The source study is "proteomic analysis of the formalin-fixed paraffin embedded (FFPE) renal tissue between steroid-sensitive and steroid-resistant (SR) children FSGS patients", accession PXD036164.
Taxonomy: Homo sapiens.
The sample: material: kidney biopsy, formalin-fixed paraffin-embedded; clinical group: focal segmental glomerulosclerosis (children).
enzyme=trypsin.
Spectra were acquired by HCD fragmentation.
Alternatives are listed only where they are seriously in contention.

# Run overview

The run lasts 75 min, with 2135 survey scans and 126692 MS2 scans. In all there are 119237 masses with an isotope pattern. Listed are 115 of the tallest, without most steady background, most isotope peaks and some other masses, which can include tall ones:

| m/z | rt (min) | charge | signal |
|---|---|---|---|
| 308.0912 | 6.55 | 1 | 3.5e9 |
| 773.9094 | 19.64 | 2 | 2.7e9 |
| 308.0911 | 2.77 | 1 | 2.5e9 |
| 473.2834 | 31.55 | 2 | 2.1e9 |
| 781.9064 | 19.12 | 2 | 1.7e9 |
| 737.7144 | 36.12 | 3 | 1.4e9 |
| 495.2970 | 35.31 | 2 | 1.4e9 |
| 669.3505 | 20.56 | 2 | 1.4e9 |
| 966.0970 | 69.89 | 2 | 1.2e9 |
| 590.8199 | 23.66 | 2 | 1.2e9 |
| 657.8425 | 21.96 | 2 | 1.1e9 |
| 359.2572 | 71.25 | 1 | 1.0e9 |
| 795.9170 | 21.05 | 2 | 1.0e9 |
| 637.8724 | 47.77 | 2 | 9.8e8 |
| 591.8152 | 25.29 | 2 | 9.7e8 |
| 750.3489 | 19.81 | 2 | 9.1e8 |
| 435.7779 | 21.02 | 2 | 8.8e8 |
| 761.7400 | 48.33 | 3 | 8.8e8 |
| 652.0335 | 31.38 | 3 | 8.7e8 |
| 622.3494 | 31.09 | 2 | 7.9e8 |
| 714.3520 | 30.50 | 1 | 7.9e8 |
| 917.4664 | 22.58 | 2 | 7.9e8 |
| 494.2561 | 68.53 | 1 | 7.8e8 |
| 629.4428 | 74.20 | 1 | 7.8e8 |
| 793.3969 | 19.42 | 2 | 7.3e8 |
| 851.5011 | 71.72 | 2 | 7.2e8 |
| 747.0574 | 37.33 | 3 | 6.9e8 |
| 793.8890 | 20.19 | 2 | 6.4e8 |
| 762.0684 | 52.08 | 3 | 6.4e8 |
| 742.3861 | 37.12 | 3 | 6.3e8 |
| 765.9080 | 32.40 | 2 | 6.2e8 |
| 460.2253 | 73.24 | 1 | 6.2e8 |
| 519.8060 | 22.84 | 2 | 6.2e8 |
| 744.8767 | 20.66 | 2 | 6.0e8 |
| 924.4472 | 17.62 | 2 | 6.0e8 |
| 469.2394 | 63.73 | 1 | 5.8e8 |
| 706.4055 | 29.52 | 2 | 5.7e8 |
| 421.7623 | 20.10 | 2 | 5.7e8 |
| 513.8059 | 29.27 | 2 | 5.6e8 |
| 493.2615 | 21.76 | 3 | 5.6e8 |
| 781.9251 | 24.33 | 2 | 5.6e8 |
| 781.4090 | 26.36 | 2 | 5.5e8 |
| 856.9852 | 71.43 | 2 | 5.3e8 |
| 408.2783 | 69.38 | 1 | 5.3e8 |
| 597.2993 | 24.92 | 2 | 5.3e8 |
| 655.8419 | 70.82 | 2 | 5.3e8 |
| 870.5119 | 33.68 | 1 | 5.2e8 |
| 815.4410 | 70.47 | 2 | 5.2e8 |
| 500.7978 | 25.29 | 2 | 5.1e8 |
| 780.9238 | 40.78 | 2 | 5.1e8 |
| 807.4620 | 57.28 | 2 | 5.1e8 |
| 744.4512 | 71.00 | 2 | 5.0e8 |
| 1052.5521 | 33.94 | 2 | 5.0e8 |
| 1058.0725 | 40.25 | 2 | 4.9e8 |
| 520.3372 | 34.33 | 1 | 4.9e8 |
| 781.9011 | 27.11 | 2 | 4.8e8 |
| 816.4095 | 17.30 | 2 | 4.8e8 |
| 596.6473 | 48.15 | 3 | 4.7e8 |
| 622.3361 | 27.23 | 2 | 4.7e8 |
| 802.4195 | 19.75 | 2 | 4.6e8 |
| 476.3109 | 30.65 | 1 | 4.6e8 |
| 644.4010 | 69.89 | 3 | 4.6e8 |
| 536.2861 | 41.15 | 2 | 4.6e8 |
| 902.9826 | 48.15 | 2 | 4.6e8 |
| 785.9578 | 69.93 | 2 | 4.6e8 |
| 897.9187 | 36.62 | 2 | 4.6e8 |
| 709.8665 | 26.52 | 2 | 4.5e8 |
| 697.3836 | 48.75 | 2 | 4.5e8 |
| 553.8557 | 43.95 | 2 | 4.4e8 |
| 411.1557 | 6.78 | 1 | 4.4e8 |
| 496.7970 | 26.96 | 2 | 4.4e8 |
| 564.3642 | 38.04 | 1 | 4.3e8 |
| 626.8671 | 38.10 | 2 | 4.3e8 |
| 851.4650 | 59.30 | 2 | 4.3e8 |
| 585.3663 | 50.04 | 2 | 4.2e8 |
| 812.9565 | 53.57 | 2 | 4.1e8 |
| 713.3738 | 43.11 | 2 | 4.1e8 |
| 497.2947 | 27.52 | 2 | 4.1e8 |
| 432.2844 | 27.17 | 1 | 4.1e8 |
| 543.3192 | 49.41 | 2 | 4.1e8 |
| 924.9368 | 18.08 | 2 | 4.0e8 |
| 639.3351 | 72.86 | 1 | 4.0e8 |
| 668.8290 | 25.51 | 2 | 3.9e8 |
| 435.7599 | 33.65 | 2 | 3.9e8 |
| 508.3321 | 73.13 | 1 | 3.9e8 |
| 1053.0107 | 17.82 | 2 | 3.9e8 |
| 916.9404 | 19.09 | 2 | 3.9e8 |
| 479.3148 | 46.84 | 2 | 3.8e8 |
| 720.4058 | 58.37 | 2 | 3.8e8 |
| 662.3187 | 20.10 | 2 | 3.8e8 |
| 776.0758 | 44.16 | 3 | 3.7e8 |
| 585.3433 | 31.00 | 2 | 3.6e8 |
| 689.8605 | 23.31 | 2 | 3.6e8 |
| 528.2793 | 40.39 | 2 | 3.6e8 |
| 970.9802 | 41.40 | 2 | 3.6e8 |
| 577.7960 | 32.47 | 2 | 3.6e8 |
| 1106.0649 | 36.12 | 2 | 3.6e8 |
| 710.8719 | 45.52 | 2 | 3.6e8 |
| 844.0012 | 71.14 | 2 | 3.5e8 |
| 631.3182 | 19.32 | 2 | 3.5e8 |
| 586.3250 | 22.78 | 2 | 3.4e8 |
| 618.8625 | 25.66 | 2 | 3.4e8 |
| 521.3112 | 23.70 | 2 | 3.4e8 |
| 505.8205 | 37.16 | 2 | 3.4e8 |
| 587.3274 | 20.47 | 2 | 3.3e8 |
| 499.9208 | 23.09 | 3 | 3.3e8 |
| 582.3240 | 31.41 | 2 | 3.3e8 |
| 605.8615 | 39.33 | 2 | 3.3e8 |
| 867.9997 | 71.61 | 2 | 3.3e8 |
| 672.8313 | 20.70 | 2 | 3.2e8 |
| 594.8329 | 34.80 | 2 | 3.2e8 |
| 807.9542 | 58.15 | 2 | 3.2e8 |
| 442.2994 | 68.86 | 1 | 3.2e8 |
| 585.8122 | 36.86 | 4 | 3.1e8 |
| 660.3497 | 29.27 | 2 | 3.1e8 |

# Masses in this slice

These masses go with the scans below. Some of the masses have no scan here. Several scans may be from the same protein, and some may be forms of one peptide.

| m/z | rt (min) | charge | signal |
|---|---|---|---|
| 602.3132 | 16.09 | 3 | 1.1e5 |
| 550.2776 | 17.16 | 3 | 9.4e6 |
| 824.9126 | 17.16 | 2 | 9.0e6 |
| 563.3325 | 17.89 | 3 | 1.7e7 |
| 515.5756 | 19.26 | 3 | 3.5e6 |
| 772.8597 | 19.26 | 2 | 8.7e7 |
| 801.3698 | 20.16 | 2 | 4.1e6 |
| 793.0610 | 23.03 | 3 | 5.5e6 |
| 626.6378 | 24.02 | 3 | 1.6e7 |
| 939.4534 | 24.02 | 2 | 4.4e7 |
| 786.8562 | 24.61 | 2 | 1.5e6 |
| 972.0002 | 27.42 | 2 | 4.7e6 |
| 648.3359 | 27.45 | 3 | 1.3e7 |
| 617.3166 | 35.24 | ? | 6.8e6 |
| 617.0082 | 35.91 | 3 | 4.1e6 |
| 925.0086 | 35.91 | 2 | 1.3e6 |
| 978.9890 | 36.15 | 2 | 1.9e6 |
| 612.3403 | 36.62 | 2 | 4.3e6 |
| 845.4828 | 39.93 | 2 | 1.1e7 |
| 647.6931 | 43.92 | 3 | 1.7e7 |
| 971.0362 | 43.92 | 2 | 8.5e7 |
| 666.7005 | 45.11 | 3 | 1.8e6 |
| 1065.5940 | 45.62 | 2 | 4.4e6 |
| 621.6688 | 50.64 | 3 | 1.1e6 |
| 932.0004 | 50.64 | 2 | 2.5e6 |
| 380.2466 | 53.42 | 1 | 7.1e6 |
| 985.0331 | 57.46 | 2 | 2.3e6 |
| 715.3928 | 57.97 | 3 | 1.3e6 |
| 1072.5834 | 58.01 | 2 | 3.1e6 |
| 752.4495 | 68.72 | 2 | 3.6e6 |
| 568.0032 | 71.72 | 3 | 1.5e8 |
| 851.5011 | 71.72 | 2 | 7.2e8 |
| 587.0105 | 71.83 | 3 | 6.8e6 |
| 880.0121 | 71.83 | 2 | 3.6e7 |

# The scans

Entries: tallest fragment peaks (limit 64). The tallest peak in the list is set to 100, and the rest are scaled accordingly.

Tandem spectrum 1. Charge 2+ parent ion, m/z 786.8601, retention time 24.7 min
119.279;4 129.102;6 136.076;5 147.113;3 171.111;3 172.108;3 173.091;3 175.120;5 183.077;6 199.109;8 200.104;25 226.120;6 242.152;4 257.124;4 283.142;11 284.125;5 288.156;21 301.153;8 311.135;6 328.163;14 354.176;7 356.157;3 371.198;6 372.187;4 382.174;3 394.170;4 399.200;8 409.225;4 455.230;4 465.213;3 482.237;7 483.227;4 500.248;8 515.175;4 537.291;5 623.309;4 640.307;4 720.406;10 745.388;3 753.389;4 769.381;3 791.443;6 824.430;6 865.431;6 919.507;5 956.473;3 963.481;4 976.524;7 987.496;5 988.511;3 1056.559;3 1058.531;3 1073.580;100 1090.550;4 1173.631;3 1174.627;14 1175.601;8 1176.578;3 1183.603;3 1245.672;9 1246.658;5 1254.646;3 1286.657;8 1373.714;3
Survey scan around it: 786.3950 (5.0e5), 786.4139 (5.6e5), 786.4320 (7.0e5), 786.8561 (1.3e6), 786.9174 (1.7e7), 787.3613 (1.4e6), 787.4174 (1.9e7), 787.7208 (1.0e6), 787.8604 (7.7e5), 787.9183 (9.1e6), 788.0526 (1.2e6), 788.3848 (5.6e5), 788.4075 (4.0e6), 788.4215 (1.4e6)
Candidate: (fo)-NEQDAYAINSYTR (40%); else another sequence or form (60%)
Source protein: Acetyl-CoA acetyltransferase, mitochondrial (ACAT1, P24752), if the peptide is right
Peak identities:
- 136.076: Imm-Y
- 175.120: y1
- 515.175: b4
- 640.307: y5
- 753.389: y6
- 824.430: y7
- 987.496: y8
- 1058.531: y9

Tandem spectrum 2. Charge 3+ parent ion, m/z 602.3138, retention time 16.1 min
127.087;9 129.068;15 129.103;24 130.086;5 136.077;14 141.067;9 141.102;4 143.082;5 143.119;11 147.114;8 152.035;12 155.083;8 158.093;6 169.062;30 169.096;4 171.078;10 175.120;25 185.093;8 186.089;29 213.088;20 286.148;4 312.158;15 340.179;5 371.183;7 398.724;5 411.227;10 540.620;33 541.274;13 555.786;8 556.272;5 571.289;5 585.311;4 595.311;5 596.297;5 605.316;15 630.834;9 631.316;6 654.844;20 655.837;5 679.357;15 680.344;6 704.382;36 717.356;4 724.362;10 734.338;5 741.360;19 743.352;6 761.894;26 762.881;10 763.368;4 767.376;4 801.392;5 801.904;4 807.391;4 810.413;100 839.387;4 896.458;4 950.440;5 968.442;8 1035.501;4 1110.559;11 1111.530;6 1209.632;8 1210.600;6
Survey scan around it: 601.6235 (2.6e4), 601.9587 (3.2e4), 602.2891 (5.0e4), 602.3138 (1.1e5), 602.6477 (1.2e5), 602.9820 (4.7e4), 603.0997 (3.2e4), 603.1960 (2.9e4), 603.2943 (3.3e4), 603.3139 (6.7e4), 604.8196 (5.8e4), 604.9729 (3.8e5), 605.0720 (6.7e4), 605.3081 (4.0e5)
Candidate: GQPDVVVK(me)EDEEYKR (90%)
Source protein: Acetyl-CoA acetyltransferase, mitochondrial (ACAT1, P24752)
Peak identities:
- 136.077: Imm-Y
- 158.093: a2
- 169.062: b2-NH3
- 175.120: y1
- 185.093: internal PD-CO
- 186.089: b2
- 213.088: internal PD
- 312.158: internal PDV
- 411.227: internal PDVV
- 540.620: y13^3
- 541.274: b10^2
- 595.311: y4
- 596.297: b6
- 605.316: y9^2
- 654.844: y10^2
- 704.382: y11^2
- 724.362: y5
- 743.352: b13-NH3^2
- 761.894: y12^2
- 801.904: y13-NH3^2
- 807.391: b14-NH3^2
- 810.413: y13^2
- 839.387: y6
- 950.440: y7-H2O
- 968.442: y7
- 1110.559: y8
- 1209.632: y9
- 1210.600: b11

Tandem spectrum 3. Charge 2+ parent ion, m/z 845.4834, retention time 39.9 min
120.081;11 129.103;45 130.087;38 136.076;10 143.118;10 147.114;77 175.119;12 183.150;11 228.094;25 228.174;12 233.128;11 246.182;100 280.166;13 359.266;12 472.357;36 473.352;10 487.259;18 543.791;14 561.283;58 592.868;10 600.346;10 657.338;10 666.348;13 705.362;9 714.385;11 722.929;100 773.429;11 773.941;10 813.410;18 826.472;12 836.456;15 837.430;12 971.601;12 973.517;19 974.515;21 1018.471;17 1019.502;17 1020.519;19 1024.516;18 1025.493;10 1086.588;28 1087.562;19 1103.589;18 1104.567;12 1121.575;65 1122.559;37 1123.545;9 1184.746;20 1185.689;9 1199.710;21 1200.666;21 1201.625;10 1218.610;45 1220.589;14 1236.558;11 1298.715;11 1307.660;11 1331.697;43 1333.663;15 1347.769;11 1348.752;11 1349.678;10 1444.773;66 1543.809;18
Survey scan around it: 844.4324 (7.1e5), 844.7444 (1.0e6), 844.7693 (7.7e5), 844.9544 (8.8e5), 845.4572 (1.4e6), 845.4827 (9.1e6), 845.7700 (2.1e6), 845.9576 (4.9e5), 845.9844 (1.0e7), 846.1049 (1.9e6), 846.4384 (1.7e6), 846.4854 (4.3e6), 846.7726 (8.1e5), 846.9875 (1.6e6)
Candidate: GSTPYGGVK(me)LEDLIVK (60%); else GSTPYGGVKLE(me)DLIVK (25%); else another sequence or form (15%)
Source protein: Acetyl-CoA acetyltransferase, mitochondrial (ACAT1, P24752)
Peak identities, assuming the first:
- 129.103: y1-H2O
- 130.087: y1-NH3
- 136.076: Imm-Y
- 147.114: y1
- 228.094: b3-H2O
- 228.174: y2-H2O
- 246.182: y2
- 359.266: y3
- 472.357: y4
- 592.868: y11^2
- 657.338: b13-H2O^2
- 666.348: b13^2
- 714.385: b14-NH3^2
- 722.929: y13^2
- 836.456: parent-H2O^2
- 971.601: y8
- 974.515: b10
- 1103.589: b11
- 1184.746: y11
- 1218.610: b12
- 1331.697: b13
- 1347.769: y12
- 1444.773: b14
- 1543.809: b15

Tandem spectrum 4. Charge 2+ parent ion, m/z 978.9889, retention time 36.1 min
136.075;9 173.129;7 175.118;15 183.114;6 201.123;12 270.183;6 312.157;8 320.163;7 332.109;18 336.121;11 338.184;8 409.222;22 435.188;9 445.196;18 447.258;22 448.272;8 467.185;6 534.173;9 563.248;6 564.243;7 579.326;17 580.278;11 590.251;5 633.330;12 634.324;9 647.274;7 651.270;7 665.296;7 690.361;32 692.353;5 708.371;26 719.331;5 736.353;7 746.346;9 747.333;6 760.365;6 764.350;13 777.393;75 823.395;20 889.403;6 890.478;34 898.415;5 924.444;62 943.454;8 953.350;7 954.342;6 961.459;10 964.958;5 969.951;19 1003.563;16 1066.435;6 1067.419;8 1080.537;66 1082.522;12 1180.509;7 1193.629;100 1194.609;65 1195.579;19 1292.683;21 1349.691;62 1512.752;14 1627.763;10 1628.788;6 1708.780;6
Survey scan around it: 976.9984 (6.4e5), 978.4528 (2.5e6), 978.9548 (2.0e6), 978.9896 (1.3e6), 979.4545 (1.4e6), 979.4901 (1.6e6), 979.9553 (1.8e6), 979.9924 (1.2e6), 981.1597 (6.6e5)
Candidate: LSEDYGVLK(fo)TDEGIAYR (90%)
Source protein: Peroxiredoxin-2 (PRDX2, P32119)
Peak identities:
- 136.075: Imm-Y
- 173.129: a2
- 175.118: y1
- 183.114: b2-H2O
- 201.123: b2
- 270.183: internal LK(fo)
- 312.157: b3-H2O
- 320.163: internal YGV
- 332.109: internal SED
- 336.121: internal DYG
- 338.184: y2
- 409.222: y3
- 435.188: internal DYGV
- 445.196: b4
- 579.326: y5
- 590.251: b5-H2O
- 647.274: b6-H2O
- 690.361: y6-H2O
- 708.371: y6
- 736.353: a7
- 746.346: b7-H2O
- 764.350: b7
- 823.395: y7
- 924.444: y8
- 1080.537: y9
- 1193.629: y10
- 1292.683: y11
- 1349.691: y12
- 1512.752: y13

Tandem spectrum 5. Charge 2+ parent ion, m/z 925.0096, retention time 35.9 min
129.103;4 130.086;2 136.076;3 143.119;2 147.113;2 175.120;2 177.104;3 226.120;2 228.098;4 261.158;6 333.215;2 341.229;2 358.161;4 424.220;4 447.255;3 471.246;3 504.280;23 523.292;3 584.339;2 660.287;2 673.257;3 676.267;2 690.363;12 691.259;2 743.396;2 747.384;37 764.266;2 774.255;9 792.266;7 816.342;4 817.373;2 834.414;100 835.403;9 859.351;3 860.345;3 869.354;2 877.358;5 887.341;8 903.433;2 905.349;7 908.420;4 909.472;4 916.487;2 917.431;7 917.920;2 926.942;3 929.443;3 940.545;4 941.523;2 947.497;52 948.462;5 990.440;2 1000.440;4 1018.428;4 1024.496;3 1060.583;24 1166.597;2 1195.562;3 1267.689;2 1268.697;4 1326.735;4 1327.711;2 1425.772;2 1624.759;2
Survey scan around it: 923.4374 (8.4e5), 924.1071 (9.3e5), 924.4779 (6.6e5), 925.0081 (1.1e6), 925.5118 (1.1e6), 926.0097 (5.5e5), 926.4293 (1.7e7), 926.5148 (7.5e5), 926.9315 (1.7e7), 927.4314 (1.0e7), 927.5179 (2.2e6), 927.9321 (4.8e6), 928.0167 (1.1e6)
Candidate: LEDLIVK(me)DGLTDVYNK (40%); else another sequence or form (60%)
Source protein: Acetyl-CoA acetyltransferase, mitochondrial (ACAT1, P24752), if the peptide is right
Peak identities:
- 129.103: y1-H2O
- 130.086: y1-NH3
- 136.076: Imm-Y
- 147.113: y1
- 261.158: y2
- 358.161: b3
- 424.220: y3
- 471.246: b4
- 523.292: y4
- 584.339: b5
- 835.403: y7-NH3
- 909.472: y8
- 916.487: parent-NH3^2
- 940.545: b8
- 1024.496: y9
- 1166.597: y10
- 1326.735: b12
- 1425.772: b13

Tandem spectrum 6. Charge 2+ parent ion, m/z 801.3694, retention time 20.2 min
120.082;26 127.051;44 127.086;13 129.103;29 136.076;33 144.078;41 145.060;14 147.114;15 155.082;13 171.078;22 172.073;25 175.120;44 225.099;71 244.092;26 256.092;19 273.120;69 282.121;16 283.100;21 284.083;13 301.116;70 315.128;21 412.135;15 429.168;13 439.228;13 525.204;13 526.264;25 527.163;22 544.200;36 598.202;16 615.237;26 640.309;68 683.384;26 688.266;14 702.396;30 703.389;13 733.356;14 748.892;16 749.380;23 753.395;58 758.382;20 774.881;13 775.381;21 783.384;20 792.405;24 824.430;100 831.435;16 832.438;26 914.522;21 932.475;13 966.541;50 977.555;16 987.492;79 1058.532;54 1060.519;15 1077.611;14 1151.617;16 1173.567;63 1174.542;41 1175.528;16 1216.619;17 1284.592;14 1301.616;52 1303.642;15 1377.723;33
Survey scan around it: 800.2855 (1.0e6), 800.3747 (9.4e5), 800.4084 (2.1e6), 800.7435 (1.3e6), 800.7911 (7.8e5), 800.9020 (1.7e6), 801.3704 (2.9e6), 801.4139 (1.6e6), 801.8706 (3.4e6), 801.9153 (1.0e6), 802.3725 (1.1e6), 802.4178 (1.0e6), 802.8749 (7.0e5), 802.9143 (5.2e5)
Candidate: (cam)-NEQDAYAINSYTR (85%); else another sequence or form (15%)
Source protein: Acetyl-CoA acetyltransferase, mitochondrial (ACAT1, P24752)
Peak identities:
- 136.076: Imm-Y
- 144.078: a1
- 172.073: b1
- 175.120: y1
- 244.092: internal QD
- 273.120: a2
- 301.116: b2
- 439.228: y3
- 526.264: y4
- 544.200: b4
- 615.237: b5
- 640.309: y5
- 753.395: y6
- 824.430: y7
- 987.492: y8
- 1058.532: y9
- 1173.567: y10
- 1284.592: y11-NH3
- 1301.616: y11

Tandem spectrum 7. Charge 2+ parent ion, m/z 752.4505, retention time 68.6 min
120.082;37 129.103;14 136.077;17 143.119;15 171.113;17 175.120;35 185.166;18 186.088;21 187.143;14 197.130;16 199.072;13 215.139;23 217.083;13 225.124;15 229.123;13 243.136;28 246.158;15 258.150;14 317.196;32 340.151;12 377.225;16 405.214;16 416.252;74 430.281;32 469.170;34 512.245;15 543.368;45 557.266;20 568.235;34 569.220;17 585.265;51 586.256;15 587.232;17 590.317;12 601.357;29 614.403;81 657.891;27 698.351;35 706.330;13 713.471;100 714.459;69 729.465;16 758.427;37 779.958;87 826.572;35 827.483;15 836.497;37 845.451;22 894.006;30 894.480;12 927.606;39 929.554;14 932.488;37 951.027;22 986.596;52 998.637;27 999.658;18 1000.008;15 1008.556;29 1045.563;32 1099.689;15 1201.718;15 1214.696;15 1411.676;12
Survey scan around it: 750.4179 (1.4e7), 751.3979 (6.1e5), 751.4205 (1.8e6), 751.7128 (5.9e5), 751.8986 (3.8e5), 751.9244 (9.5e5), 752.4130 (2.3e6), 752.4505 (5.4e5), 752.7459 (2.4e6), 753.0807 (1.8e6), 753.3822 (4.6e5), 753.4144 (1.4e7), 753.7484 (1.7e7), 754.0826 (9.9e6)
Candidate: IGSFLGSLSLLPATK (85%); else another sequence or form (15%)
Source protein: Acetyl-CoA acetyltransferase, mitochondrial (ACAT1, P24752)
Peak identities:
- 120.082: Imm-F
- 129.103: y1-H2O
- 143.119: a2
- 171.113: b2
- 405.214: b4
- 416.252: y4
- 729.465: y7
- 929.554: y9
- 986.596: y10
- 1099.689: y11

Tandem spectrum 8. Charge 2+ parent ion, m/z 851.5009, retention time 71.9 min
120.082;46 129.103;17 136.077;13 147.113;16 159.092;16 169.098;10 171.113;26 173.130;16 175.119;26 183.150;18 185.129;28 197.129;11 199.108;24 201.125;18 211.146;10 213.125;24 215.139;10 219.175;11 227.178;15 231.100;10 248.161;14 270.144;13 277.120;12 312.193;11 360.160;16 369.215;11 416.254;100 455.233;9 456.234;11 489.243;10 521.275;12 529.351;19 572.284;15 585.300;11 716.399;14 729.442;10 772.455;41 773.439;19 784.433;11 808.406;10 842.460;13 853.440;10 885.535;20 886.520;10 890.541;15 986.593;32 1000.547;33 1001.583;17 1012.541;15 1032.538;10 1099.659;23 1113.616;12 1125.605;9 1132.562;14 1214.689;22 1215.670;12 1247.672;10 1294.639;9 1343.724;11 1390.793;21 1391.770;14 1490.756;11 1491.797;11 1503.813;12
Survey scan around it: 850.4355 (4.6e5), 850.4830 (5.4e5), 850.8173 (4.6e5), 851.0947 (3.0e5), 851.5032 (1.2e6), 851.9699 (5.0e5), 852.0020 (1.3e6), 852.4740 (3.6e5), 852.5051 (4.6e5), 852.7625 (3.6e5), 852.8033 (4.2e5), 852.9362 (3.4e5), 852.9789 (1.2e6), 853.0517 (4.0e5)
Relative to scan 7, the neutral mass is about 198.10 Da heavier. Shared peaks include scan 7's y4 and y10. Shifted by that mass: scan 7's b2 to 369.215 (b4 here).
Candidate: TPIGSFLGSLSLLPATK (99%)
Source protein: Acetyl-CoA acetyltransferase, mitochondrial (ACAT1, P24752)
Peak identities:
- 120.082: Imm-F
- 129.103: y1-H2O
- 147.113: y1
- 171.113: a2
- 199.108: b2
- 248.161: y2
- 270.144: internal PAT
- 312.193: b3
- 369.215: b4
- 416.254: y4
- 585.300: b6-H2O
- 716.399: b7
- 986.593: y10
- 1390.793: y14

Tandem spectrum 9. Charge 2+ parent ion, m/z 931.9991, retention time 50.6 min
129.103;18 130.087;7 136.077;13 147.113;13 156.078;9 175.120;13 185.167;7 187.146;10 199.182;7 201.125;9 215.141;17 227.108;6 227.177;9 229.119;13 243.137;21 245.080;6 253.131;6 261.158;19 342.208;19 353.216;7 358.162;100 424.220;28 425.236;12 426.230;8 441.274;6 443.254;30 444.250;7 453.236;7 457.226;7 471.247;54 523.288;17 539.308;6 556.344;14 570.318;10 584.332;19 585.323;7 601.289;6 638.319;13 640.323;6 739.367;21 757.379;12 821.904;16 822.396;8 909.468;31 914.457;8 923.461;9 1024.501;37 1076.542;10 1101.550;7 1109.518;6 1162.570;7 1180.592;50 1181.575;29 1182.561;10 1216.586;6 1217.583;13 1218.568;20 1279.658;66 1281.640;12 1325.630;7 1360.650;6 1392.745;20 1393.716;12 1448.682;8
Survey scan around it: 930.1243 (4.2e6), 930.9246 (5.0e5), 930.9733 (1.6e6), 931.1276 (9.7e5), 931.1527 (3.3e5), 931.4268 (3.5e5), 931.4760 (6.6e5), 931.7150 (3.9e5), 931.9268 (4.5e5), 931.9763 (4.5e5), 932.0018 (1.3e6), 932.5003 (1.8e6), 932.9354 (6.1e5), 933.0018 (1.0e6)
Candidate: LEDLIVK(fo)DGLTDVYNK (90%)
Source protein: Acetyl-CoA acetyltransferase, mitochondrial (ACAT1, P24752)
Peak identities:
- 129.103: y1-H2O
- 130.087: y1-NH3
- 136.077: Imm-Y
- 147.113: y1
- 199.182: internal LI-CO
- 201.125: internal DL-CO
- 215.141: a2
- 227.177: internal LI
- 229.119: internal DL
- 243.137: b2
- 245.080: internal ED
- 261.158: y2
- 358.162: b3
- 424.220: y3
- 441.274: internal DLIV
- 443.254: a4
- 453.236: b4-H2O
- 471.247: b4
- 523.288: y4
- 584.332: b5
- 638.319: y5
- 739.367: y6
- 909.468: y8
- 1024.501: y9
- 1162.570: y10-H2O
- 1180.592: y10
- 1279.658: y11
- 1392.745: y12

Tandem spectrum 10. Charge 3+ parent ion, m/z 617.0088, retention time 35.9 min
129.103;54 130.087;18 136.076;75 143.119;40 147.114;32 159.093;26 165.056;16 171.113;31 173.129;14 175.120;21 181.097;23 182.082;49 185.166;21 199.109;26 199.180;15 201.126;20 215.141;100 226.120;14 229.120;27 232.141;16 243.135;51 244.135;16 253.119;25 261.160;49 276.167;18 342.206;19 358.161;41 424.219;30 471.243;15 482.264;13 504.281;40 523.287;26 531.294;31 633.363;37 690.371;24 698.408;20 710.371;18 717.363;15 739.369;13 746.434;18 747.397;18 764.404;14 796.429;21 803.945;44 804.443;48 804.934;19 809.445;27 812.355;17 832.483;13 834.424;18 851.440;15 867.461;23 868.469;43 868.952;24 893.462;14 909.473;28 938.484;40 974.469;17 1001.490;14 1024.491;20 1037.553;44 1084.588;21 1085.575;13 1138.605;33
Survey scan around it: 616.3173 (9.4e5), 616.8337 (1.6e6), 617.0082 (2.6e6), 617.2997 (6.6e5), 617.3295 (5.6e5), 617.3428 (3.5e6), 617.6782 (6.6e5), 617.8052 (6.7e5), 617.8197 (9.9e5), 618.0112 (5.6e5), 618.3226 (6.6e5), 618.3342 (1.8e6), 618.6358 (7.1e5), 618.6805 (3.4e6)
Relative to scan 9, this peptide measures about 13.98 Da lighter. The peaks in common include that scan's b4, y1, y2, y3, y4, y6, y8 and y9.
Candidate: LEDLIVK(me)DGLTDVYNK (85%); else another sequence or form (15%)
Source protein: Acetyl-CoA acetyltransferase, mitochondrial (ACAT1, P24752)
Peak identities:
- 129.103: y1-H2O
- 130.087: y1-NH3
- 136.076: Imm-Y
- 147.114: y1
- 215.141: a2
- 243.135: b2
- 244.135: y2-NH3
- 261.160: y2
- 342.206: internal DLI
- 358.161: b3
- 424.219: y3
- 471.243: b4
- 523.287: y4
- 739.369: y6
- 746.434: y13^2
- 803.945: y14^2
- 804.443: y14^2 M+1
- 834.424: y7-H2O
- 868.469: y15^2
- 909.473: y8
- 1024.491: y9

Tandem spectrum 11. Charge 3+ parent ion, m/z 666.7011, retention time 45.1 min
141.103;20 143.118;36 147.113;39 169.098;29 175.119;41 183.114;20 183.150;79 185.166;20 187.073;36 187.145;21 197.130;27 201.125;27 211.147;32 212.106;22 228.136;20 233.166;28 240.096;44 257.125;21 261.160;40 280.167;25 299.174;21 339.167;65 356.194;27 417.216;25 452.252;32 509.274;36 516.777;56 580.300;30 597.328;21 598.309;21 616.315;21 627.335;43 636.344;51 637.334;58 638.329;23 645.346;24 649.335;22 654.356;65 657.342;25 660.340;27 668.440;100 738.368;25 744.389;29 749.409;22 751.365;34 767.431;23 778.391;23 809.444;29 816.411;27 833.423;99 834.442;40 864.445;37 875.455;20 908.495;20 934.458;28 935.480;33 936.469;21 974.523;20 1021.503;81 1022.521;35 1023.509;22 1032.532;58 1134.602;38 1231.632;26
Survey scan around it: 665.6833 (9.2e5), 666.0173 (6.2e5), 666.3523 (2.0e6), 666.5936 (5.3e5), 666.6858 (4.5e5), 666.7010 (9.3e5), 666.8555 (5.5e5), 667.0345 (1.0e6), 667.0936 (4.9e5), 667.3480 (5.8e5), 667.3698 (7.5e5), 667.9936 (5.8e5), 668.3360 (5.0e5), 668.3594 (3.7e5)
Candidate: unidentified

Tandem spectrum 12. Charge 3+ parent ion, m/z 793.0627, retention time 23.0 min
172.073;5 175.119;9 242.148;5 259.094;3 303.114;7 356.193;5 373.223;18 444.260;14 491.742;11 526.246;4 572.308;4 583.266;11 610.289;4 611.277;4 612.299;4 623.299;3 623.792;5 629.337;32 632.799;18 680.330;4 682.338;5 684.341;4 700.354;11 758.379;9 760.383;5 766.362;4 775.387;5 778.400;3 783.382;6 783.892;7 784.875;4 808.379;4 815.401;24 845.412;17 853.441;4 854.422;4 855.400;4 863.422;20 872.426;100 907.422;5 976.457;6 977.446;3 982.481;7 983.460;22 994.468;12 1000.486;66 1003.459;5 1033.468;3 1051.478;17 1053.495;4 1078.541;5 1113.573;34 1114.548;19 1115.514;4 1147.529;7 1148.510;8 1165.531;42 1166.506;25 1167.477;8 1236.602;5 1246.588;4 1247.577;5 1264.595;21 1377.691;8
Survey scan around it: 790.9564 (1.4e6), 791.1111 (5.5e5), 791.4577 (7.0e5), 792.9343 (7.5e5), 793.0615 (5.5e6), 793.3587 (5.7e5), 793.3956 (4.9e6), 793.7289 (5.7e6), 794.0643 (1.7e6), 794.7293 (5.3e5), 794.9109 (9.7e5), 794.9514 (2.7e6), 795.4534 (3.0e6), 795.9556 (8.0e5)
Candidate: EEVK(me)EAYMGNVLQGGEGQAPTR (60%); else EEVKE(me)AYMGNVLQGGEGQAPTR (25%); else another sequence or form (15%)
Source protein: Acetyl-CoA acetyltransferase, mitochondrial (ACAT1, P24752)
Peak identities, assuming the first:
- 172.073: internal GN
- 175.119: y1
- 259.094: b2
- 303.114: internal MGN
- 356.193: y3-NH3
- 373.223: y3
- 444.260: y4
- 491.742: y10-H2O^2
- 526.246: b9^2
- 572.308: y5
- 583.266: b10^2
- 612.299: b5-NH3
- 623.792: b11-H2O^2
- 629.337: y6
- 632.799: b11^2
- 680.330: b12-H2O^2
- 682.338: b6-H2O
- 700.354: b6
- 758.379: y7
- 815.401: y8
- 845.412: b7-H2O
- 854.422: y9-H2O
- 855.400: y9-NH3
- 863.422: b7
- 872.426: y9
- 976.457: b8-H2O
- 977.446: b8-NH3
- 982.481: y10-H2O
- 983.460: y10-NH3
- 994.468: b8
- 1000.486: y10
- 1033.468: b9-H2O
- 1051.478: b9
- 1113.573: y11
- 1147.529: b10-H2O
- 1148.510: b10-NH3
- 1165.531: b10
- 1236.602: a11
- 1246.588: b11-H2O
- 1247.577: b11-NH3
- 1264.595: b11
- 1377.691: b12

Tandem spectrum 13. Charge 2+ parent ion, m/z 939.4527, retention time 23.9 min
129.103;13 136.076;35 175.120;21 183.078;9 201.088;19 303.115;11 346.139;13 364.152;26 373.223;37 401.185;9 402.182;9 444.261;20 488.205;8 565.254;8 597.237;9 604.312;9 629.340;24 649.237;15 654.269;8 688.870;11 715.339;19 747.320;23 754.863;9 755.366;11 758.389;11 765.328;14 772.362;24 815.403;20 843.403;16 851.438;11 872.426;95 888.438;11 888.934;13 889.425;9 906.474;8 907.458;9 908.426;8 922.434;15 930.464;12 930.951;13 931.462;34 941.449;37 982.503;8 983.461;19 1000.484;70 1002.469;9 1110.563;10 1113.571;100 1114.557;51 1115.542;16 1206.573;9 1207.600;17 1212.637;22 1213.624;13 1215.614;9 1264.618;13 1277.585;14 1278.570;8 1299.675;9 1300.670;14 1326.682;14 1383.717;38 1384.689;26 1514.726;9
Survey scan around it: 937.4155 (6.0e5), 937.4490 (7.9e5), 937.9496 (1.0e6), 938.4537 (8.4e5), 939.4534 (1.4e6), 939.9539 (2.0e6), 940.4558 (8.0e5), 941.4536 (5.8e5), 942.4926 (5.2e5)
Candidate: EAYMGNVLQGGEGQAPTR (99%)
Source protein: Acetyl-CoA acetyltransferase, mitochondrial (ACAT1, P24752)
Peak identities:
- 136.076: Imm-Y
- 175.120: y1
- 183.078: b2-H2O
- 201.088: b2
- 303.115: internal MGN
- 346.139: b3-H2O
- 364.152: b3
- 373.223: y3
- 402.182: internal MGNV
- 444.261: y4
- 629.340: y6
- 649.237: b6-NH3
- 747.320: b7-H2O
- 758.389: y7
- 765.328: b7
- 815.403: y8
- 872.426: y9
- 983.461: y10-NH3
- 1000.484: y10
- 1113.571: y11
- 1212.637: y12
- 1326.682: y13
- 1383.717: y14

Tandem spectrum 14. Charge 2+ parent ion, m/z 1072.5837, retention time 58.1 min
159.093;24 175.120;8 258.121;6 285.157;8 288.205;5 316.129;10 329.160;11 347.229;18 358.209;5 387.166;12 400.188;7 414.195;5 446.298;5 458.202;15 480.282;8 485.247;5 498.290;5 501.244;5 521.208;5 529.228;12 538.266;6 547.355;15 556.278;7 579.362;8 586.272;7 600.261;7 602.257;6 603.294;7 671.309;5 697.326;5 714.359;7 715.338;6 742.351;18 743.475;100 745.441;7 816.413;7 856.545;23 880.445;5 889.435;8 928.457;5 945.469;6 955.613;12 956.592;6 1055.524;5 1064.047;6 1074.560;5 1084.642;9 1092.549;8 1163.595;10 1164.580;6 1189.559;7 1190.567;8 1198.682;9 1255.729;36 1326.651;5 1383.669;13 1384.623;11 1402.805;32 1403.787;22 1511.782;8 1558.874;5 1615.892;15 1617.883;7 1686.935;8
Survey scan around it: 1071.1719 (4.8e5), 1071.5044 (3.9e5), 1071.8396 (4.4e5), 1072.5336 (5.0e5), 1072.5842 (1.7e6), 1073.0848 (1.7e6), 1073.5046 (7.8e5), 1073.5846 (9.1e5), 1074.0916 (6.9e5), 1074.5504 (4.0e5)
Candidate: AAWEAGK(fo)FGNEVIPVTVTVK (90%)
Source protein: Acetyl-CoA acetyltransferase, mitochondrial (ACAT1, P24752)
Peak identities:
- 159.093: Imm-W
- 285.157: internal AGK(fo)
- 316.129: internal WE
- 329.160: b3
- 347.229: y3
- 387.166: internal AWE
- 414.195: internal EAGK(fo)
- 446.298: y4
- 458.202: b4
- 498.290: internal PVTVT
- 547.355: y5
- 586.272: b6
- 714.359: a7
- 742.351: b7
- 743.475: y7
- 856.545: y8
- 889.435: b8
- 955.613: y9
- 1064.047: parent-NH3^2
- 1084.642: y10
- 1198.682: y11
- 1255.729: y12
- 1383.669: b13-H2O
- 1402.805: y13
- 1558.874: y14
- 1615.892: y15
- 1686.935: y16

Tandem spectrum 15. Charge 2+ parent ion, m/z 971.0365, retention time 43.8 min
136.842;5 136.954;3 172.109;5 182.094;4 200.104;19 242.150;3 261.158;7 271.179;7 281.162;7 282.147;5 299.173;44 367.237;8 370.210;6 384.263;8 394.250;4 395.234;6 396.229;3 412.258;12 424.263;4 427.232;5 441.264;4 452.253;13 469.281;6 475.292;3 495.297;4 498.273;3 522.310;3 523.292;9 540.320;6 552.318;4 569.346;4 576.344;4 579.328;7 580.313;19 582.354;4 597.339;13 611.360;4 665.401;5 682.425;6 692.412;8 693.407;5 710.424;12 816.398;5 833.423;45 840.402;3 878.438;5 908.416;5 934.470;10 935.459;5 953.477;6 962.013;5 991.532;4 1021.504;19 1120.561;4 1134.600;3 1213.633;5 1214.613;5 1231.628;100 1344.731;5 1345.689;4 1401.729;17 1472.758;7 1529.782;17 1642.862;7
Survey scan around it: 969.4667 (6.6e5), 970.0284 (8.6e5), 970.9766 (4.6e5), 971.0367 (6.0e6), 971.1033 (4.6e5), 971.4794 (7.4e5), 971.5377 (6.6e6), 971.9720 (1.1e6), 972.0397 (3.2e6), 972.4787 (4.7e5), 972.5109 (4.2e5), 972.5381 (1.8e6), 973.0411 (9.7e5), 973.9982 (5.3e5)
Candidate: QAVLGAGLPISTPC(cam)TTINK (99%)
Source protein: Acetyl-CoA acetyltransferase, mitochondrial (ACAT1, P24752)
Peak identities:
- 172.109: a2
- 182.094: b2-H2O
- 200.104: b2
- 242.150: internal LGA
- 261.158: y2
- 271.179: a3
- 281.162: b3-H2O
- 282.147: b3-NH3
- 299.173: b3
- 384.263: a4
- 394.250: b4-H2O
- 395.234: b4-NH3
- 412.258: b4
- 452.253: b5-NH3
- 469.281: b5
- 475.292: y4
- 522.310: b6-H2O
- 523.292: b6-NH3
- 540.320: b6
- 569.346: a7
- 576.344: y5
- 579.328: b7-H2O
- 580.313: b7-NH3
- 597.339: b7
- 682.425: a8
- 692.412: b8-H2O
- 693.407: b8-NH3
- 710.424: b8
- 816.398: y7-NH3
- 833.423: y7
- 934.470: y8
- 962.013: parent-H2O^2
- 1021.504: y9
- 1134.600: y10
- 1213.633: y11-H2O
- 1214.613: y11-NH3
- 1231.628: y11
- 1344.731: y12
- 1401.729: y13
- 1529.782: y15
- 1642.862: y16

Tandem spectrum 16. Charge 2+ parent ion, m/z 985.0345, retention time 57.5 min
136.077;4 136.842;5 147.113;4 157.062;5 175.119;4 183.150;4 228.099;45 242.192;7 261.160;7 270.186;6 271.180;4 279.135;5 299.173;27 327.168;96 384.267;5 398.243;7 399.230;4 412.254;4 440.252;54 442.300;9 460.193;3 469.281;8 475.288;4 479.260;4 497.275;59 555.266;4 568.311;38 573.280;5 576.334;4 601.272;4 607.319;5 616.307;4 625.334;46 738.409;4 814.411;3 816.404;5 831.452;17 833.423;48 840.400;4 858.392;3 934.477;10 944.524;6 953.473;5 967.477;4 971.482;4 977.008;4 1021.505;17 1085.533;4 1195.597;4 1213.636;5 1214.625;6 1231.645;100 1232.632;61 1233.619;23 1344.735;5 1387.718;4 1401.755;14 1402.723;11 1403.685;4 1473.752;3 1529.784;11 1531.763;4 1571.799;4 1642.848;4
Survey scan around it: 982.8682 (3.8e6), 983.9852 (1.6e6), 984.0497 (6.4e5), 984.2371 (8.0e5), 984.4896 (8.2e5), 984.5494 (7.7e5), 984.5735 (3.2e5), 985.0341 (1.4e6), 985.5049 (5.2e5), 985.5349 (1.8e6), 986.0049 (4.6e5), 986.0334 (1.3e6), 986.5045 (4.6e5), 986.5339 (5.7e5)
Relative to scan 15, the neutral mass is about 28.00 Da heavier. Shared peaks include scan 15's y5, y7, y8, y9, y11, y12, y13 and y15. Shifted by that mass: that scan's b2 to 228.099, b3 to 327.168, b4 to 440.252, b5 to 497.275, b6 to 568.311.
Candidate: (fo)-QAVLGAGLPISTPC(cam)TTINK (90%)
Source protein: Acetyl-CoA acetyltransferase, mitochondrial (ACAT1, P24752)
Peak identities:
- 147.113: y1
- 157.062: b1
- 228.099: b2
- 261.160: y2
- 299.173: a3
- 327.168: b3
- 412.254: a4
- 440.252: b4
- 469.281: a5
- 475.288: y4
- 479.260: b5-H2O
- 497.275: b5
- 568.311: b6
- 576.334: y5
- 607.319: b7-H2O
- 625.334: b7
- 738.409: b8
- 816.404: y7-NH3
- 833.423: y7
- 934.477: y8
- 1021.505: y9
- 1213.636: y11-H2O
- 1214.625: y11-NH3
- 1231.645: y11
- 1344.735: y12
- 1401.755: y13
- 1529.784: y15

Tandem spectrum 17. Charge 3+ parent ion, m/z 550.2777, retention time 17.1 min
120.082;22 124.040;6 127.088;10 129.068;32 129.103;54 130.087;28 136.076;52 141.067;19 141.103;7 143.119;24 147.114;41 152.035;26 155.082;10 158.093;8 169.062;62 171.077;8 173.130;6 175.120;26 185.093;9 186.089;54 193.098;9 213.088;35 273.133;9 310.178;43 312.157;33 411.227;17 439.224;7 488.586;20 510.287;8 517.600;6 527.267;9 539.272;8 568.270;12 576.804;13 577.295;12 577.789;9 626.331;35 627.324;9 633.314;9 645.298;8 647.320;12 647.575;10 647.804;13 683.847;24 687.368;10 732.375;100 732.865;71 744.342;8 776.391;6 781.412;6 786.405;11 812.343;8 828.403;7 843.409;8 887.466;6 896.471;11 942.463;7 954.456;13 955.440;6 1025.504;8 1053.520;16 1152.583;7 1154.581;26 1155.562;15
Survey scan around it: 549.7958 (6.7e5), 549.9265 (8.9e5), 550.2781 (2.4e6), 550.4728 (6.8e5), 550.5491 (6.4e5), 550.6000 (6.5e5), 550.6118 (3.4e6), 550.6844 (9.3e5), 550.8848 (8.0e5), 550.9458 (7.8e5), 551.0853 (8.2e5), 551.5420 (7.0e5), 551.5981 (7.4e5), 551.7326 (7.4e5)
Relative to scan 2, this peptide measures about 156.11 Da lighter. Recurring here: that scan's b2. Shifted by that mass, divided by the ion's charge: that scan's y7 to 812.343 (y6 here), y8 to 954.456 (y7 here), y9 to 1053.520 (y8 here), y9^2 to 527.267 (y8^2 here), y10^2 to 576.804 (y9^2 here).
Candidate: GQPDVVVK(me)EDEEYK (85%); else another sequence or form (15%)
Source protein: Acetyl-CoA acetyltransferase, mitochondrial (ACAT1, P24752)
Peak identities:
- 129.103: y1-H2O
- 130.087: y1-NH3
- 136.076: Imm-Y
- 147.114: y1
- 158.093: a2
- 169.062: b2-NH3
- 185.093: internal PD-CO
- 186.089: b2
- 213.088: internal PD
- 310.178: y2
- 312.157: internal PDV
- 411.227: internal PDVV
- 439.224: y3
- 488.586: y12^3
- 527.267: y8^2
- 568.270: y4
- 576.804: y9^2
- 626.331: y10^2
- 683.847: y11^2
- 732.375: y12^2
- 812.343: y6
- 954.456: y7
- 1053.520: y8
- 1152.583: y9

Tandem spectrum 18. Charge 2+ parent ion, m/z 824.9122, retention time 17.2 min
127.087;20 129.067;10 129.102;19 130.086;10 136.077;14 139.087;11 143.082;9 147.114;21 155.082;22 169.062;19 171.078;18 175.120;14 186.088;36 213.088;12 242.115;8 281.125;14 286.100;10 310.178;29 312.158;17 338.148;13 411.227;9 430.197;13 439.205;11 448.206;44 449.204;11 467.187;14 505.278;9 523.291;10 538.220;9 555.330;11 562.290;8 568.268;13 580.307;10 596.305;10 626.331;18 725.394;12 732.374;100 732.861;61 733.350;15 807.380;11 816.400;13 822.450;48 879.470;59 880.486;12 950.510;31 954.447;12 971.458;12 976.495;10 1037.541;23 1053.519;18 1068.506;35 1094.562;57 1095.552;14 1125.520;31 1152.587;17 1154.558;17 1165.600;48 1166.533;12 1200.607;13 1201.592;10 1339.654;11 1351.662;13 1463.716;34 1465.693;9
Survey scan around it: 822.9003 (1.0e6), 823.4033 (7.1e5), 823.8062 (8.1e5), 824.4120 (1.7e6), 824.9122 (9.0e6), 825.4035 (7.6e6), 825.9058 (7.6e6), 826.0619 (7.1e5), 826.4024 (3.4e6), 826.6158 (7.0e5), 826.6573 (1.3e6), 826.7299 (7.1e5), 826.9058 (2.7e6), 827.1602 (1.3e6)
The same neutral mass as scan 17, in a different charge state and at about the same time. The peaks in common include scan 17's y1, y2, y4, y7, y8, y9, y10^2 and y12^2.
Candidate: GQPDVVVK(me)EDEEYK (50%); else GQPDVVVKE(me)DEEYK (20%); else GQPDVVVKED(me)EEYK (15%)
Source protein: Acetyl-CoA acetyltransferase, mitochondrial (ACAT1, P24752)
Peak identities, assuming the first:
- 129.102: y1-H2O
- 130.086: y1-NH3
- 136.077: Imm-Y
- 147.114: y1
- 169.062: b2-NH3
- 186.088: b2
- 310.178: y2
- 312.158: internal PDV
- 411.227: internal PDVV
- 568.268: y4
- 596.305: b6
- 626.331: y10^2
- 732.374: y12^2
- 816.400: parent-NH3^2
- 954.447: y7
- 1053.519: y8
- 1152.587: y9
- 1339.654: b12

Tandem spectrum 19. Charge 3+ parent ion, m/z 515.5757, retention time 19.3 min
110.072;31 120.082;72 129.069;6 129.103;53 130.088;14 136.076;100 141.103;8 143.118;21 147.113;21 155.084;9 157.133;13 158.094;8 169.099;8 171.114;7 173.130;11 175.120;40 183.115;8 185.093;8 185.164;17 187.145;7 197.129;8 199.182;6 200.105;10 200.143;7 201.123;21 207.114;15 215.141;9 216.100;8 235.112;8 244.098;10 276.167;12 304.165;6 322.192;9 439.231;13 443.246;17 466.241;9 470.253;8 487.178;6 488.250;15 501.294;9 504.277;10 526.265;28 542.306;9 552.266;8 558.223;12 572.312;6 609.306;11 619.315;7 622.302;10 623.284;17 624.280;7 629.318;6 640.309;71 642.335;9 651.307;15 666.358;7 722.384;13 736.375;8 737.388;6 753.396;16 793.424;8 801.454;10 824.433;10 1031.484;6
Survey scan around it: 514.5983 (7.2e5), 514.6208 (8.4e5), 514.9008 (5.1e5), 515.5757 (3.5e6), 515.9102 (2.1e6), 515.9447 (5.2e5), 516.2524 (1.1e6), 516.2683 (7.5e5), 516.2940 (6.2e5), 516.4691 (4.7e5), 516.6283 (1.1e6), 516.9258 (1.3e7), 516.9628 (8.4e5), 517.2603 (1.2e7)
Relative to scan 6, the neutral mass is about 57.02 Da lighter. Shared peaks include scan 6's y1, y3, y4, y5, y6 and y7. Moved by the same mass: that scan's b2 to 244.098, b4 to 487.178, b5 to 558.223.
Candidate: NEQDAYAINSYTR (99%)
Source protein: Acetyl-CoA acetyltransferase, mitochondrial (ACAT1, P24752)
Peak identities:
- 136.076: Imm-Y
- 158.094: y1-NH3
- 175.120: y1
- 216.100: a2
- 244.098: b2
- 276.167: y2
- 439.231: y3
- 487.178: b4
- 526.265: y4
- 558.223: b5
- 622.302: y5-H2O
- 623.284: y5-NH3
- 640.309: y5
- 651.307: y11^2
- 736.375: y6-NH3
- 753.396: y6
- 824.433: y7

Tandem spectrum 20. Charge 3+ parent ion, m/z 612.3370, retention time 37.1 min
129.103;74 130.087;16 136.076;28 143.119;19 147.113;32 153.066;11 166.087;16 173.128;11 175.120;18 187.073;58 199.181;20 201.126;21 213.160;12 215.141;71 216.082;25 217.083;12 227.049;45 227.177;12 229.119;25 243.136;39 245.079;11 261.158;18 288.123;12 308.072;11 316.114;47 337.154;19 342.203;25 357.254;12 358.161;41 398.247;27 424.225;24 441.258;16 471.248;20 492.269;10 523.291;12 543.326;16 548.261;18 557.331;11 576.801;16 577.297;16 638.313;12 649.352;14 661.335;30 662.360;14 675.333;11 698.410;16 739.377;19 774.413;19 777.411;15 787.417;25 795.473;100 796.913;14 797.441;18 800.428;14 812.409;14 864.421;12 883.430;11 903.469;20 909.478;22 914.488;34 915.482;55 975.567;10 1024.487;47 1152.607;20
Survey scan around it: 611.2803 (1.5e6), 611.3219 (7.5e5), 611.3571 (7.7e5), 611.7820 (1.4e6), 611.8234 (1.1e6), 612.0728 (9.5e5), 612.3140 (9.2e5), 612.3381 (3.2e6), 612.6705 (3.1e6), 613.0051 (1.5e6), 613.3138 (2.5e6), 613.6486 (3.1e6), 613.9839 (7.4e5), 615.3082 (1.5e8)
Against scan 10, the neutral mass is about 14.02 Da lighter. The peaks in common include that scan's b4, y1, y2, y3, y4, y6, y8 and y9.
Candidate: LEDLIVKDGLTDVYNK (99%)
Source protein: Acetyl-CoA acetyltransferase, mitochondrial (ACAT1, P24752)
Peak identities:
- 129.103: y1-H2O
- 130.087: y1-NH3
- 136.076: Imm-Y
- 147.113: y1
- 215.141: a2
- 243.136: b2
- 261.158: y2
- 342.203: internal DLI
- 358.161: b3
- 424.225: y3
- 471.248: b4
- 492.269: b9^2
- 523.291: y4
- 576.801: y10^2
- 638.313: y5
- 739.377: y6
- 909.478: y8
- 1024.487: y9
- 1152.607: y10

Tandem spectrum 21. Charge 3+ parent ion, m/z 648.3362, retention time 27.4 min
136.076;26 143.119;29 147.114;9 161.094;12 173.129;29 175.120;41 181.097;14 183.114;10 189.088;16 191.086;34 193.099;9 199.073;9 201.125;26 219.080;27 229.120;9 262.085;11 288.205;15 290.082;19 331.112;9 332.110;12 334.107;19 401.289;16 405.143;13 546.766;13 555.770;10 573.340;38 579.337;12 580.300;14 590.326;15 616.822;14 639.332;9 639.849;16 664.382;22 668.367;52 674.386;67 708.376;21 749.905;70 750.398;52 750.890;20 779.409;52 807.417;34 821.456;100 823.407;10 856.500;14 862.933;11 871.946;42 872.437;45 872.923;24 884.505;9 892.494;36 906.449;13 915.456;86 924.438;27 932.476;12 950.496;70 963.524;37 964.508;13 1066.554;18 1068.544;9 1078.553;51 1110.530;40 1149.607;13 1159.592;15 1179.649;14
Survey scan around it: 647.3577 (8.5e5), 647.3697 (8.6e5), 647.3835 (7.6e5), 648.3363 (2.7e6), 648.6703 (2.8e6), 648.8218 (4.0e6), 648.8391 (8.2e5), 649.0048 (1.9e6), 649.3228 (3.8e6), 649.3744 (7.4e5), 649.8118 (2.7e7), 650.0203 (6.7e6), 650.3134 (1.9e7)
Compared with scan 4, this peptide measures about 13.98 Da lighter. Recurring here: that scan's b2, y1, y5, y6, y7 and y8. Moved by the same mass: that scan's y9 to 1066.554, y10 to 1179.649.
Candidate: LSEDYGVLK(me)TDEGIAYR (90%)
Source protein: Peroxiredoxin-2 (PRDX2, P32119)
Peak identities:
- 136.076: Imm-Y
- 173.129: a2
- 175.120: y1
- 183.114: b2-H2O
- 201.125: b2
- 332.110: internal SED
- 579.337: y5
- 590.326: y10^2
- 639.849: y11^2
- 668.367: y12^2
- 708.376: y6
- 749.905: y13^2
- 807.417: y14^2
- 823.407: y7
- 862.933: y15-H2O^2
- 871.946: y15^2
- 906.449: y8-H2O
- 915.456: y16^2
- 924.438: y8
- 1066.554: y9
- 1179.649: y10

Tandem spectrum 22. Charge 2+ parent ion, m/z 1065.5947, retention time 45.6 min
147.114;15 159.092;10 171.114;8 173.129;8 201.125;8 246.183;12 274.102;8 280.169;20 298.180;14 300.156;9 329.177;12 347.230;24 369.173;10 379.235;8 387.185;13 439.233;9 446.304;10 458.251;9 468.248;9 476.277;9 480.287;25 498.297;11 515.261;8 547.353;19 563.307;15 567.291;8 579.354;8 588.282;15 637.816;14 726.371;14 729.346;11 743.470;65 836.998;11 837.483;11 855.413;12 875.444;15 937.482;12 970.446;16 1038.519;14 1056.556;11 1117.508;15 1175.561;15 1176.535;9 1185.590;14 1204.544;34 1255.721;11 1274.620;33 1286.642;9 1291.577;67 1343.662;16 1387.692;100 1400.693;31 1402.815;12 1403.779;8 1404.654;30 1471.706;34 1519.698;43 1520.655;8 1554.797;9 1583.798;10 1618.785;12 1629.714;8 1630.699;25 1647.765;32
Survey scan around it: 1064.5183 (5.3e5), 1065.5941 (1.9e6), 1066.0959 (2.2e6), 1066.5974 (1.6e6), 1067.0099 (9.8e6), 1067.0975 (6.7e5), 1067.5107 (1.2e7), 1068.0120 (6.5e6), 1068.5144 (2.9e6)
Relative to scan 14, this peptide measures about 13.98 Da lighter. The peaks in common include scan 14's y3, y4, y5, y7, y12 and y13. Moved by the same mass: scan 14's b8 to 875.444.
Candidate: AAWEAGK(me)FGNEVIPVTVTVK (80%); else AAWE(me)AGKFGNEVIPVTVTVK (5%); else another sequence or form (15%)
Source protein: Acetyl-CoA acetyltransferase, mitochondrial (ACAT1, P24752)
Peak identities, assuming the first:
- 147.114: y1
- 159.092: Imm-W
- 246.183: y2
- 280.169: internal PVT-H2O
- 298.180: internal PVT
- 347.230: y3
- 446.304: y4
- 498.297: internal PVTVT
- 547.353: y5
- 588.282: b11^2
- 637.816: b12^2
- 743.470: y7
- 836.998: y16^2
- 875.444: b8
- 1175.561: b11
- 1255.721: y12
- 1274.620: b12
- 1387.692: b13
- 1402.815: y13
- 1583.798: b15

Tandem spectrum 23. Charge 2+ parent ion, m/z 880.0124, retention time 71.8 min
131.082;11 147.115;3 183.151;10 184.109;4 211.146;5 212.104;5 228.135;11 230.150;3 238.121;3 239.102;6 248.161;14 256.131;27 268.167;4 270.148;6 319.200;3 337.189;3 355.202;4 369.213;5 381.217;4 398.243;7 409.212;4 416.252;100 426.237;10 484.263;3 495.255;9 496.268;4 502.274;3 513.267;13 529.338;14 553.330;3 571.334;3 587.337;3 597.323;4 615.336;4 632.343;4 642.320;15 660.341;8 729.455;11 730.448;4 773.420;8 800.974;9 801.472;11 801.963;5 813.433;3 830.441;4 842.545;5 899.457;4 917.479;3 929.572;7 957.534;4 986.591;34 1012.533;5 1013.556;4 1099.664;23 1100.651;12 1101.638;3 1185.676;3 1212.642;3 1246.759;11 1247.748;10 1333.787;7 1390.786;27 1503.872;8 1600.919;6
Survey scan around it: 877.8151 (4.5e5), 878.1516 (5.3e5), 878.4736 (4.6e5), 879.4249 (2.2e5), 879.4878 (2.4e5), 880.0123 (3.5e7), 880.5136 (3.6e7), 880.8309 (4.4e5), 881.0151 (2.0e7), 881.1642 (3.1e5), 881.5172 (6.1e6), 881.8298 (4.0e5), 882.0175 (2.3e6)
Relative to scan 8, this peptide measures about 57.02 Da heavier. The peaks in common include that scan's y1, y2, y4, y10 and y14. Moved by the same mass: that scan's b2 to 256.131, b3 to 369.213, b4 to 426.237, b7 to 773.420.
Candidate: (cam)-TPIGSFLGSLSLLPATK (85%); else another sequence or form (15%)
Source protein: Acetyl-CoA acetyltransferase, mitochondrial (ACAT1, P24752)
Peak identities:
- 131.082: a1
- 147.115: y1
- 183.151: internal PI-CO
- 211.146: internal PI
- 228.135: a2
- 230.150: y2-H2O
- 238.121: b2-H2O
- 248.161: y2
- 256.131: b2
- 268.167: internal PIG
- 270.148: internal PAT
- 319.200: y3
- 355.202: internal PIGS
- 369.213: b3
- 398.243: y4-H2O
- 416.252: y4
- 426.237: b4
- 495.255: b5-H2O
- 513.267: b5
- 529.338: y5
- 632.343: a6
- 642.320: b6-H2O
- 660.341: b6
- 729.455: y7
- 773.420: b7
- 800.974: y16^2
- 801.472: y16^2 M+1
- 830.441: b8
- 842.545: y8
- 899.457: b9-H2O
- 917.479: b9
- 929.572: y9
- 986.591: y10
- 1012.533: b10-H2O
- 1099.664: y11
- 1212.642: b12-H2O
- 1246.759: y12
- 1333.787: y13
- 1390.786: y14
- 1503.872: y15
- 1600.919: y16

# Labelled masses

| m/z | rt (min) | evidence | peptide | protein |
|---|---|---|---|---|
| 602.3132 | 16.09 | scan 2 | GQPDVVVK(me)EDEEYKR | ACAT1 |
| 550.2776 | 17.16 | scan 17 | GQPDVVVK(me)EDEEYK | ACAT1 |
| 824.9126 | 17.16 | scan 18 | GQPDVVVK(me)EDEEYK (site uncertain) | ACAT1 |
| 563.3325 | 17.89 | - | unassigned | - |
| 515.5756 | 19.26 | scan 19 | NEQDAYAINSYTR | ACAT1 |
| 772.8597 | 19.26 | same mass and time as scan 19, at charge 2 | NEQDAYAINSYTR | ACAT1 |
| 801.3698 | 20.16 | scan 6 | (cam)-NEQDAYAINSYTR | ACAT1 |
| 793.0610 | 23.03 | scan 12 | EEVK(me)EAYMGNVLQGGEGQAPTR (site uncertain) | ACAT1 |
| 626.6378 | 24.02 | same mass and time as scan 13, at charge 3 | EAYMGNVLQGGEGQAPTR | ACAT1 |
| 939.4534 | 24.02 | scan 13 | EAYMGNVLQGGEGQAPTR | ACAT1 |
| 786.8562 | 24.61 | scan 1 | (fo)-NEQDAYAINSYTR (only a guess) | ACAT1, if the peptide is right |
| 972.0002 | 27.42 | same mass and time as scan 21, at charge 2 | LSEDYGVLK(me)TDEGIAYR | PRDX2 |
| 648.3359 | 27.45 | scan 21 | LSEDYGVLK(me)TDEGIAYR | PRDX2 |
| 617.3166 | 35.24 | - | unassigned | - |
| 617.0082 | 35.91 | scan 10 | LEDLIVK(me)DGLTDVYNK | ACAT1 |
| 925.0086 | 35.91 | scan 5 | LEDLIVK(me)DGLTDVYNK (only a guess) | ACAT1, if the peptide is right |
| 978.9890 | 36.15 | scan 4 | LSEDYGVLK(fo)TDEGIAYR | PRDX2 |
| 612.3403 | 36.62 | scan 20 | LEDLIVKDGLTDVYNK | ACAT1 |
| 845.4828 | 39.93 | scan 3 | GSTPYGGVK(me)LEDLIVK (site uncertain) | ACAT1 |
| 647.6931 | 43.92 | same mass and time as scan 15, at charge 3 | QAVLGAGLPISTPC(cam)TTINK | ACAT1 |
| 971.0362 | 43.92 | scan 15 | QAVLGAGLPISTPC(cam)TTINK | ACAT1 |
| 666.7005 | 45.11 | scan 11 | unassigned | - |
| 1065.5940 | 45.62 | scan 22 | AAWEAGK(me)FGNEVIPVTVTVK (site uncertain) | ACAT1 |
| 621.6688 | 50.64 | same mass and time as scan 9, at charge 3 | LEDLIVK(fo)DGLTDVYNK | ACAT1 |
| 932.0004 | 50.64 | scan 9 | LEDLIVK(fo)DGLTDVYNK | ACAT1 |
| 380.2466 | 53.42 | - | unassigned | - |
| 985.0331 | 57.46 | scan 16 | (fo)-QAVLGAGLPISTPC(cam)TTINK | ACAT1 |
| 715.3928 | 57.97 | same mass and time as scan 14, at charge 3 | AAWEAGK(fo)FGNEVIPVTVTVK | ACAT1 |
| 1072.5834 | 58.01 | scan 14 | AAWEAGK(fo)FGNEVIPVTVTVK | ACAT1 |
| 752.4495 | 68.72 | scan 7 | IGSFLGSLSLLPATK | ACAT1 |
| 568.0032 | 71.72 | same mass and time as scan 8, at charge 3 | TPIGSFLGSLSLLPATK | ACAT1 |
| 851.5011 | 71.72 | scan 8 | TPIGSFLGSLSLLPATK | ACAT1 |
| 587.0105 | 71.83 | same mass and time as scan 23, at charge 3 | (cam)-TPIGSFLGSLSLLPATK | ACAT1 |
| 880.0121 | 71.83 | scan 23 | (cam)-TPIGSFLGSLSLLPATK | ACAT1 |

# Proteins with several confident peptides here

- Scans 2, 3, 6, 7, 8, 9, 10, 12, 13, 14, 15, 16, 17, 18, 19, 20, 22 and 23: 11 peptides of Acetyl-CoA acetyltransferase, mitochondrial (ACAT1, P24752). These scans cover residues 50-66, 84-124, 166-190, 209-221 and 224-258 of its 427 residues. Scans 1 and 5 may belong here too.